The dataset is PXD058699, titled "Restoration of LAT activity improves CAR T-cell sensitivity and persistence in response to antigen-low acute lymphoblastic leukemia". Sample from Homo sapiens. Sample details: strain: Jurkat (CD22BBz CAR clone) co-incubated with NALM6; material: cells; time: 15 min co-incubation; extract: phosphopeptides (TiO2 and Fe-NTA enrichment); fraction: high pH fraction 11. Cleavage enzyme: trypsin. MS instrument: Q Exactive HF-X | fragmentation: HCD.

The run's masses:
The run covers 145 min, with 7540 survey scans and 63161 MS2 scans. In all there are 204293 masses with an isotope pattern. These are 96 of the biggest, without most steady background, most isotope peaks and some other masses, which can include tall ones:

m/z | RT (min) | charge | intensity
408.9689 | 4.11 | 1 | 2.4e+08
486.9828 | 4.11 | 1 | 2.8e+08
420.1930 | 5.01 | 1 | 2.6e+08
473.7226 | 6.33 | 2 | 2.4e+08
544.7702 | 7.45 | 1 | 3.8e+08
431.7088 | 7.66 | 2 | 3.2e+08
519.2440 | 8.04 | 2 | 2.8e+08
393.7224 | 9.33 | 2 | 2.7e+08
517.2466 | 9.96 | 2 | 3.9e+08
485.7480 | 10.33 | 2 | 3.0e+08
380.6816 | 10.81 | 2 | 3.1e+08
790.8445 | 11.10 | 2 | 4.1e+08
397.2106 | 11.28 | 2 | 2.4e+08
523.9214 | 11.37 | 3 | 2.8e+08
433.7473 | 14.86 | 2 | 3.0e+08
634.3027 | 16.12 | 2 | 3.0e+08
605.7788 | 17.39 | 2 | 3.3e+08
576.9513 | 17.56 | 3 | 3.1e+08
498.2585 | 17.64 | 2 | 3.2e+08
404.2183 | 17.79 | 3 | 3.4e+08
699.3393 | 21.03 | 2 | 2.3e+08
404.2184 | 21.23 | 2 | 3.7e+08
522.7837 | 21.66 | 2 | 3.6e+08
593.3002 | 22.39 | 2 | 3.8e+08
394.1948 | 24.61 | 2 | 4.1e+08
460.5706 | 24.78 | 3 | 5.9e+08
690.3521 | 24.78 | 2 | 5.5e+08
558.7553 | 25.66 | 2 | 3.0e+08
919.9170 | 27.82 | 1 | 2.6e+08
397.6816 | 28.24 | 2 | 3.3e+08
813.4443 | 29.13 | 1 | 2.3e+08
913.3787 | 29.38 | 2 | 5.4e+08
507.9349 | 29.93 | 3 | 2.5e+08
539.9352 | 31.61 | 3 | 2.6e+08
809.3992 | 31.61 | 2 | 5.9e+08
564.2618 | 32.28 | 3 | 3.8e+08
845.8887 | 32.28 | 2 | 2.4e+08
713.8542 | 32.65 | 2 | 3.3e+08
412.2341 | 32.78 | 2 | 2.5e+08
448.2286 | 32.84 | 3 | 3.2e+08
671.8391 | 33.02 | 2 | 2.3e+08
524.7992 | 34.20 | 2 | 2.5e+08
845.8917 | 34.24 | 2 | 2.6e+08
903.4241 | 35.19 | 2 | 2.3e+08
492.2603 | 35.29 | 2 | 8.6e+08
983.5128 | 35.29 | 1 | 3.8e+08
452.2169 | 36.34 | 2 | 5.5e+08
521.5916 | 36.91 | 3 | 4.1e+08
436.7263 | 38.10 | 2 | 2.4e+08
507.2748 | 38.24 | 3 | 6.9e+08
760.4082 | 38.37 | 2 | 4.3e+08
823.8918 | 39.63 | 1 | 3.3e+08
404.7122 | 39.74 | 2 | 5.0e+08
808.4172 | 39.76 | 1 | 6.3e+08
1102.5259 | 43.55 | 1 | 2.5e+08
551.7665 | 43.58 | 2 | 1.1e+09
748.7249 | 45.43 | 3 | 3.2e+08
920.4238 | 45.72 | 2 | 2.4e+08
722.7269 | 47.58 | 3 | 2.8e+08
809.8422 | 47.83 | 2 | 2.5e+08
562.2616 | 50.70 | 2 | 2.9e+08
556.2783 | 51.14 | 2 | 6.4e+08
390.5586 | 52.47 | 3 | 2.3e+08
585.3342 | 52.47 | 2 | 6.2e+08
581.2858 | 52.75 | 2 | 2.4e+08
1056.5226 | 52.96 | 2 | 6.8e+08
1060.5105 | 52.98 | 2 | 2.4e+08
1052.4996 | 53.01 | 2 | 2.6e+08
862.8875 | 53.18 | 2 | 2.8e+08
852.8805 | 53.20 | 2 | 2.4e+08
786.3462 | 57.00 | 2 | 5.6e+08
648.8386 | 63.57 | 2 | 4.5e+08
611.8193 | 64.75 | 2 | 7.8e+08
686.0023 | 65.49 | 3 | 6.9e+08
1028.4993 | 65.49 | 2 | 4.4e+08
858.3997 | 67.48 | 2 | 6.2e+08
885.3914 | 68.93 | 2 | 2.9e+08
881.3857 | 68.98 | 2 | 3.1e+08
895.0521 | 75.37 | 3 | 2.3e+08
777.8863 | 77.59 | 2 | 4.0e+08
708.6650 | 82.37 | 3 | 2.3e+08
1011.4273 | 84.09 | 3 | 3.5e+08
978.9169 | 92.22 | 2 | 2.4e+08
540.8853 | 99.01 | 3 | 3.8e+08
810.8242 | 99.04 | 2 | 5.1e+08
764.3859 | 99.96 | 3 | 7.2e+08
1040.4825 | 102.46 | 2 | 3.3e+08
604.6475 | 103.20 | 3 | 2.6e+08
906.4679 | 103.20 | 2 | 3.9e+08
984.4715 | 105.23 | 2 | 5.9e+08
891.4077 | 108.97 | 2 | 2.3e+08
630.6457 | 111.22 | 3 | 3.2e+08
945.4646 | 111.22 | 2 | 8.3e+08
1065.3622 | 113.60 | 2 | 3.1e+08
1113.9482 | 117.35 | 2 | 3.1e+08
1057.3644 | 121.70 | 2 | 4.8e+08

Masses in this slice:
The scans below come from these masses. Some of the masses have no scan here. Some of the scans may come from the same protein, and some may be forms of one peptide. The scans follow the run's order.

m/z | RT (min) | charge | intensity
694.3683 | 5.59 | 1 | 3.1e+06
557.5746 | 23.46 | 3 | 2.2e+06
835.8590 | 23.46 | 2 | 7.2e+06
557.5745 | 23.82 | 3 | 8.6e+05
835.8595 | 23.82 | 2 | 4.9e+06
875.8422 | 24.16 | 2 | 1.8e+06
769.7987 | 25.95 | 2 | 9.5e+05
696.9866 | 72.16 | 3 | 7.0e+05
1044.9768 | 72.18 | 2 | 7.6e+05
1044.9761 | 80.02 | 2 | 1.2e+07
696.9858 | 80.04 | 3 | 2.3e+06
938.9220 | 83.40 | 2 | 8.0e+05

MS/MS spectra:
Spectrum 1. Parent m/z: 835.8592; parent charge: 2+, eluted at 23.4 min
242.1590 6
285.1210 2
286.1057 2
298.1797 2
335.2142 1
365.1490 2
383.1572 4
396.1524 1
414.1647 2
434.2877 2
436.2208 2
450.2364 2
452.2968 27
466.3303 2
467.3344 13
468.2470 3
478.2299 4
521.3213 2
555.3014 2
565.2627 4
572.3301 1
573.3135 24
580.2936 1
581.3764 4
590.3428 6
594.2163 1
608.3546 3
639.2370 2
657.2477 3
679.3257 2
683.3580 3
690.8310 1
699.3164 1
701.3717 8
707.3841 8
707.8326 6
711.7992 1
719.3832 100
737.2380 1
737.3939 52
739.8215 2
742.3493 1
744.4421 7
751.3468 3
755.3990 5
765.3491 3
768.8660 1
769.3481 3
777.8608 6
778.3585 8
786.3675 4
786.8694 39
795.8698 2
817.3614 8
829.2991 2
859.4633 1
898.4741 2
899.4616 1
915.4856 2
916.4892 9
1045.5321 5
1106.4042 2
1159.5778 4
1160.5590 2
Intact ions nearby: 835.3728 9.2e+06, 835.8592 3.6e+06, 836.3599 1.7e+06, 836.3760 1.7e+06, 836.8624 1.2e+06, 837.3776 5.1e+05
Candidate sequences:
  ASGS[+79.9663]ENEGDYNPGR[+6.0201]K[+4.0251]	99%
Source protein: DNA topoisomerase 2-beta (TOP2B, Q02880)
Fragment matches:
786.8694 → p-H3PO4²⁺
467.3344 → y4
916.4892 → y8
744.4421 → y6
707.8326 → y13-H3PO4²⁺
1045.5321 → y9
1159.5778 → y10
581.3764 → y5
657.2477 → b7-H3PO4
751.3468 → y14-H3PO4²⁺
450.2364 → y8-NH3²⁺
1106.4042 → b11-H3PO4
829.2991 → b9-H3PO4
414.1647 → b5-H3PO4
679.3257 → y12-H3PO4²⁺
898.4741 → y8-H2O
285.1210 → b4-H3PO4
711.7992 → b14-H3PO4²⁺
859.4633 → y7
580.2936 → y10²⁺
899.4616 → y8-NH3

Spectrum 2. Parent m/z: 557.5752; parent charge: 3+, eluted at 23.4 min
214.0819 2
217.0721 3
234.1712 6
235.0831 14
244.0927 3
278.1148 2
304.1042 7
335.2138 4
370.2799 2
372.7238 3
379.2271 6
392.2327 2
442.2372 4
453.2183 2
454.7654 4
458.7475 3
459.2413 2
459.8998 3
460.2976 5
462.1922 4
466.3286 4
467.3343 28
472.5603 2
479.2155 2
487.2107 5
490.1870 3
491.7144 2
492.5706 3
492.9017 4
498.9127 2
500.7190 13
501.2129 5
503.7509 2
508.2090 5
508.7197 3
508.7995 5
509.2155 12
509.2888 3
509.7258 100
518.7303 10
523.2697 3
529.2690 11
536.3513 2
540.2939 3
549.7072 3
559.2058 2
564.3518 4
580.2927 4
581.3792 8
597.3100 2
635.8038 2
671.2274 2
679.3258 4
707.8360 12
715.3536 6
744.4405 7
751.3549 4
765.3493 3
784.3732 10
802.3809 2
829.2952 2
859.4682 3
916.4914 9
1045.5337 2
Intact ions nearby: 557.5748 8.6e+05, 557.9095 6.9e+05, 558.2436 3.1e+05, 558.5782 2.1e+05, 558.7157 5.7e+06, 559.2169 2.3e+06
Same neutral mass as scan 1, at another charge and at about the same time. Shared peaks include scan 1's y4, y5, y6, y7, y8, y9 and y10²⁺.
Candidate sequences:
  ASGS[+79.9663]ENEGDYNPGR[+6.0201]K[+4.0251]	99%
Source protein: DNA topoisomerase 2-beta (TOP2B, Q02880)
Fragment matches:
467.3343 → y4
707.8360 → y13-H3PO4²⁺
916.4914 → y8
581.3792 → y5
744.4405 → y6
234.1712 → y4²⁺
751.3549 → y14-H3PO4²⁺
679.3258 → y12-H3PO4²⁺
580.2927 → y10²⁺
564.3518 → y5-NH3
458.7475 → y8²⁺
372.7238 → y6²⁺
859.4682 → y7
523.2697 → y9²⁺
1045.5337 → y9
829.2952 → b9-H3PO4
370.2799 → y3
635.8038 → y11-H2O²⁺

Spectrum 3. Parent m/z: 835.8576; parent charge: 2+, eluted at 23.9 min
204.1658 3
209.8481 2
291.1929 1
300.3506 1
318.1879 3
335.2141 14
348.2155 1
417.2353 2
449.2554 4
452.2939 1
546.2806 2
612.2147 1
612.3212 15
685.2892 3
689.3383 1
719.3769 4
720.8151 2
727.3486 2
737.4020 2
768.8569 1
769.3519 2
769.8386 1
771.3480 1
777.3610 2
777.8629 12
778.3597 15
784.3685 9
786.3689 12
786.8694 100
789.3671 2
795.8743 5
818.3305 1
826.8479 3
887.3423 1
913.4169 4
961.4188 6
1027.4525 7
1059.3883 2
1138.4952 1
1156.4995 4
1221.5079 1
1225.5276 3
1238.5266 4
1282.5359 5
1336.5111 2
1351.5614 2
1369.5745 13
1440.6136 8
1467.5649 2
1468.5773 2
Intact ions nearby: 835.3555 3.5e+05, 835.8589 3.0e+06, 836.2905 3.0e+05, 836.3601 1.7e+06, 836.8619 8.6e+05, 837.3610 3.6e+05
Candidate sequences:
  K[+4.0251]ASGS[+79.9663]ENEGDYNPGR[+6.0201]	99%
Source protein: DNA topoisomerase 2-beta (TOP2B, Q02880)
Fragment matches:
786.8694 → p-H3PO4²⁺
612.3212 → y5
335.2141 → y3
1369.5745 → y13-H3PO4
784.3685 → y7
1440.6136 → y14-H3PO4
1027.4525 → y9
961.4188 → b10-H3PO4
1282.5359 → y12-H3PO4
449.2554 → y4
1156.4995 → y10
913.4169 → y8
1238.5266 → b12-H3PO4
826.8479 → p-H2O²⁺
1225.5276 → y11-H3PO4
204.1658 → b2
318.1879 → y3-NH3
685.2892 → y13-H3PO4²⁺
1059.3883 → b10
789.3671 → b8-H3PO4
1336.5111 → b12
727.3486 → y6
546.2806 → b6-H3PO4
720.8151 → y14-H3PO4²⁺
1468.5773 → y13+i
417.2353 → b5-H3PO4
1467.5649 → y13
348.2155 → b4
291.1929 → b3
1138.4952 → y10-H2O
887.3423 → b8

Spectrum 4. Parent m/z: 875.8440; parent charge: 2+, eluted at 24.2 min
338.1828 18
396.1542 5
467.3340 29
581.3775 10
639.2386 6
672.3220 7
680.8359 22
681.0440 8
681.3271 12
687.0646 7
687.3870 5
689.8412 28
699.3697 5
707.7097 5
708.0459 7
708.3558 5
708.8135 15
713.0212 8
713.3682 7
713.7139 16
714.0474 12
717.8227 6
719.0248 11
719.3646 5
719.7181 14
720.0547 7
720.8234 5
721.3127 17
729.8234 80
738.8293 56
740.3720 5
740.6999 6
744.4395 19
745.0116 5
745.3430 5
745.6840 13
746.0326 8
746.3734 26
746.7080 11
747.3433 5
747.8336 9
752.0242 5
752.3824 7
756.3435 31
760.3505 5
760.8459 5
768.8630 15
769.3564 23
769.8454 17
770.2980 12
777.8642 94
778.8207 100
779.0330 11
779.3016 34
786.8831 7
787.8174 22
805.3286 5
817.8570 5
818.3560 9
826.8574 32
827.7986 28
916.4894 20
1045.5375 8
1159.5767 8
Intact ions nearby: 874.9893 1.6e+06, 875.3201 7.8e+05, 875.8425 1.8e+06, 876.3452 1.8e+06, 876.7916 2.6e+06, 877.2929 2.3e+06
Relative to scan 1, the neutral mass is about 79.97 Da heavier. The peaks in common include that scan's y4, y5, y6, y8, y9 and y10.
Candidate sequences:
  AS[+79.9663]GS[+79.9663]ENEGDYNPGR[+6.0201]K[+4.0251]	85%
Source protein: DNA topoisomerase 2-beta (TOP2B, Q02880)
Fragment matches:
826.8574 → p-H3PO4²⁺
467.3340 → y4
916.4894 → y8
744.4395 → y6
581.3775 → y5
1159.5767 → y10
1045.5375 → y9

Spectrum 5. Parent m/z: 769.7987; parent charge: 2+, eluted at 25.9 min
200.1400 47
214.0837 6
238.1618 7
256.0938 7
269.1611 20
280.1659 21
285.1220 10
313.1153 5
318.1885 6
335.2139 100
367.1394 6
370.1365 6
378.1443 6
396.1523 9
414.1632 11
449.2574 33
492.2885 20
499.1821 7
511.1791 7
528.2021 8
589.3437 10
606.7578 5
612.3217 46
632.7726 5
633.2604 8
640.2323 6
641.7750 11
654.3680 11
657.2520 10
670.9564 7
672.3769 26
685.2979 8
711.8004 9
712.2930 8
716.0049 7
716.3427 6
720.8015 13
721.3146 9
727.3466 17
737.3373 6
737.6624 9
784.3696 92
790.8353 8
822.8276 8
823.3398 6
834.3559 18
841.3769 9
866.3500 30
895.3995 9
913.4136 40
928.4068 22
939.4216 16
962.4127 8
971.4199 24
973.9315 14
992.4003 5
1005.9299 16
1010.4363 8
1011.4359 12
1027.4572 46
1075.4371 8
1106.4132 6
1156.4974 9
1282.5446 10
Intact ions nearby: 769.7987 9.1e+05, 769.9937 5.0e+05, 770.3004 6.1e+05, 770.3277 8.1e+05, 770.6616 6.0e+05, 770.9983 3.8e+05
Against scan 3, the neutral mass is about 132.12 Da lighter. Recurring here: scan 3's y3, y4, y5, y6, y7, y8, y9 and y10.
Candidate sequences:
  ASGS[+79.9663]ENEGDYNPGR[+6.0201]	90%
  AS[+79.9663]GSENEGDYNPGR[+6.0201]	10%
Too few site-determining ions to place the modification firmly.
Source protein: DNA topoisomerase 2-beta (TOP2B, Q02880)
Fragment matches under the best match:
335.2139 → y3
784.3696 → y7
612.3217 → y5
1027.4572 → y9
913.4136 → y8
449.2574 → y4
727.3466 → y6
641.7750 → y12-H3PO4²⁺
414.1632 → b5-H3PO4
285.1220 → b4-H3PO4
657.2520 → b7-H3PO4
1282.5446 → y12-H3PO4
895.3995 → y8-H2O
1156.4974 → y10
528.2021 → b6-H3PO4
1010.4363 → y9-NH3
238.1618 → y2
318.1885 → y3-NH3
1106.4132 → b11-H3PO4

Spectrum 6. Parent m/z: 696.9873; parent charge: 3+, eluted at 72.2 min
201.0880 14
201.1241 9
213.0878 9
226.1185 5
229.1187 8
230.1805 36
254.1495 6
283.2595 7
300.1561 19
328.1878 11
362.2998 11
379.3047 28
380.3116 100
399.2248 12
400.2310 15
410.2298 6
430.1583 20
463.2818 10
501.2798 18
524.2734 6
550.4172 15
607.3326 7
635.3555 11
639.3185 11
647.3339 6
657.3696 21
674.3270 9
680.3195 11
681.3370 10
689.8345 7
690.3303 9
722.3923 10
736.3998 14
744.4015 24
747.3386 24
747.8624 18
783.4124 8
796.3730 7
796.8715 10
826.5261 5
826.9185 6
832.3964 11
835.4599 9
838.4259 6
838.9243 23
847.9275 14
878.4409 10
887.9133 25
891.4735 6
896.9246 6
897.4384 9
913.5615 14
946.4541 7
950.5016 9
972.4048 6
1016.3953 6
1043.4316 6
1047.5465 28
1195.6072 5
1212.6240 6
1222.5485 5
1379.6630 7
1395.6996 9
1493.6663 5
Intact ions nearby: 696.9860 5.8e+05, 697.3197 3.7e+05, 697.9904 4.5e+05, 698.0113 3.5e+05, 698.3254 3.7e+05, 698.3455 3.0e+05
Candidate sequences:
  VVEAVNS[+79.9663]DS[+79.9663]DSEFGIPK[+4.0251]K[+4.0251]	98%
Source protein: DNA topoisomerase 2-beta (TOP2B, Q02880)
Fragment matches:
380.3116 → y3
747.3386 → y13-H3PO4²⁺
300.1561 → int. VEA
550.4172 → y5
913.5615 → y8
399.2248 → b4
328.1878 → b3
832.3964 → y15-H3PO4²⁺
362.2998 → y3-H2O
796.8715 → y14-H3PO4²⁺
946.4541 → y17-H3PO4²⁺
283.2595 → y2
896.9246 → y16-H3PO4²⁺
1493.6663 → y13-H3PO4
826.5261 → y7

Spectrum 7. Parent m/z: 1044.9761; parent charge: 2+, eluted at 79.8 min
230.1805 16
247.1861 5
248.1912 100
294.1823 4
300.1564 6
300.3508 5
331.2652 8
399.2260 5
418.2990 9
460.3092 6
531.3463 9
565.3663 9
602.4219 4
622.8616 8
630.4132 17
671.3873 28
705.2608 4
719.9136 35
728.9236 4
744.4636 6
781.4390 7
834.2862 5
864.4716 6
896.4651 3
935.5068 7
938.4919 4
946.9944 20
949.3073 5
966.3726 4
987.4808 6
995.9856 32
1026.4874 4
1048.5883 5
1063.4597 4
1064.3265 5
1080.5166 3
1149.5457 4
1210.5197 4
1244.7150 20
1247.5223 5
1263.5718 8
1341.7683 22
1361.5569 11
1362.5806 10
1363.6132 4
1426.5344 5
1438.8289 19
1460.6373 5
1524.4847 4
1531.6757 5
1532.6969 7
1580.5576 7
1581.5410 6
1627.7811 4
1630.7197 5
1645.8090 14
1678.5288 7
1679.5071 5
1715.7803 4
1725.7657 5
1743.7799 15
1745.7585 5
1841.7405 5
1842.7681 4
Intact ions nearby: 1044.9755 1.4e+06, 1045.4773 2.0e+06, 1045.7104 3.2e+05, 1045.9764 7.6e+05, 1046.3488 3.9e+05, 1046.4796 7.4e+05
Candidate sequences:
  K[+4.0251]VVEAVNS[+79.9663]DS[+79.9663]DSEFGIPK[+4.0251]	99%
Source protein: DNA topoisomerase 2-beta (TOP2B, Q02880)
Fragment matches:
248.1912 → y2
995.9856 → p-H3PO4²⁺
630.4132 → b6
230.1805 → y2-H2O
1743.7799 → b16-H3PO4
1361.5569 → y12-H3PO4
418.2990 → y4
565.3663 → y5
531.3463 → b5
331.2652 → b3
781.4390 → y7
460.3092 → b4
744.4636 → b7
300.1564 → int. VEA
1841.7405 → b16
1531.6757 → y14-H3PO4
1247.5223 → y11-H3PO4
1460.6373 → y13-H3PO4
1630.7197 → b15-H3PO4
399.2260 → int. VVEA
602.4219 → a6
1210.5197 → b11-H3PO4
1063.4597 → y9
1026.4874 → b9
1080.5166 → y10-H3PO4
896.4651 → y8

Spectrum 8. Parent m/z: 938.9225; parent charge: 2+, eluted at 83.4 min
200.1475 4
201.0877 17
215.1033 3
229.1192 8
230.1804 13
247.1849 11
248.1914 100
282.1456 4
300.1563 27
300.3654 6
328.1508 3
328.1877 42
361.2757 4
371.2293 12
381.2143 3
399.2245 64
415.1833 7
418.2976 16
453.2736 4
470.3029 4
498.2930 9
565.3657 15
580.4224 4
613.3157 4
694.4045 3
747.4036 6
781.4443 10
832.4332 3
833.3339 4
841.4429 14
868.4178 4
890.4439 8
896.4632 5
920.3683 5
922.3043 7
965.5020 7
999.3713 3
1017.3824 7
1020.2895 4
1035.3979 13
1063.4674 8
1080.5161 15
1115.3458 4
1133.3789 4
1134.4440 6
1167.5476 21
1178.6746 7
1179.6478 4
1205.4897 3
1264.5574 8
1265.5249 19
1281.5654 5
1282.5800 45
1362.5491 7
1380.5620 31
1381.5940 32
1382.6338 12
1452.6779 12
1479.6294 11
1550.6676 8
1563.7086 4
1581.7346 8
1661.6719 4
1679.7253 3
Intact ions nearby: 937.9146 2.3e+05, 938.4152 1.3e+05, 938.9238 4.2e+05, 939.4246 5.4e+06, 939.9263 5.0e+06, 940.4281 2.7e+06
Relative to scan 7, this peptide measures about 212.11 Da lighter. Recurring here: that scan's y2, y4, y5, y7, y8 and y9.
Candidate sequences:
  VVEAVNSDS[+79.9663]DSEFGIPK[+4.0251]	90%
Source protein: DNA topoisomerase 2-beta (TOP2B, Q02880)
Fragment matches:
248.1914 → y2
399.2245 → b4
328.1877 → b3
300.1563 → int. VEA
1167.5476 → y11-H3PO4
1265.5249 → y11
201.0877 → int. EA
418.2976 → y4
1080.5161 → y10-H3PO4
565.3657 → y5
230.1804 → y2-H2O
371.2293 → a4
781.4443 → y7
498.2930 → b5
229.1192 → int. VE
1063.4674 → y9
1362.5491 → y12-NH3
896.4632 → y8
282.1456 → int. VEA-H2O
361.2757 → y3
381.2143 → b4-H2O
694.4045 → y6

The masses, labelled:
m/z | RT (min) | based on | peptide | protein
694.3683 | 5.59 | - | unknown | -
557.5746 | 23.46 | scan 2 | ASGS[+79.9663]ENEGDYNPGR[+6.0201]K[+4.0251] | TOP2B
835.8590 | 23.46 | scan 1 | ASGS[+79.9663]ENEGDYNPGR[+6.0201]K[+4.0251] | TOP2B
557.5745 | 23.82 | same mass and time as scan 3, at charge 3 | K[+4.0251]ASGS[+79.9663]ENEGDYNPGR[+6.0201] | TOP2B
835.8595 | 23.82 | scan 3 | K[+4.0251]ASGS[+79.9663]ENEGDYNPGR[+6.0201] | TOP2B
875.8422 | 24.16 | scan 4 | AS[+79.9663]GS[+79.9663]ENEGDYNPGR[+6.0201]K[+4.0251] | TOP2B
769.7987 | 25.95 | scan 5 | ASGS[+79.9663]ENEGDYNPGR[+6.0201] (site uncertain) | TOP2B
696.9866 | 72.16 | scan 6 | VVEAVNS[+79.9663]DS[+79.9663]DSEFGIPK[+4.0251]K[+4.0251] | TOP2B
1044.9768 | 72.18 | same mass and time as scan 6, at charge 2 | VVEAVNS[+79.9663]DS[+79.9663]DSEFGIPK[+4.0251]K[+4.0251] | TOP2B
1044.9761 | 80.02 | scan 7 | K[+4.0251]VVEAVNS[+79.9663]DS[+79.9663]DSEFGIPK[+4.0251] | TOP2B
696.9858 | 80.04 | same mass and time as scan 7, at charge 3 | K[+4.0251]VVEAVNS[+79.9663]DS[+79.9663]DSEFGIPK[+4.0251] | TOP2B
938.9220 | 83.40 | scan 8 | VVEAVNSDS[+79.9663]DSEFGIPK[+4.0251] | TOP2B

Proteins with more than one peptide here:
- Scans 1, 2, 3, 4, 5, 6, 7 and 8: 6 peptides of DNA topoisomerase 2-beta (TOP2B, Q02880). These scans cover residues 1515-1533 and 1548-1563 of its 1626 residues.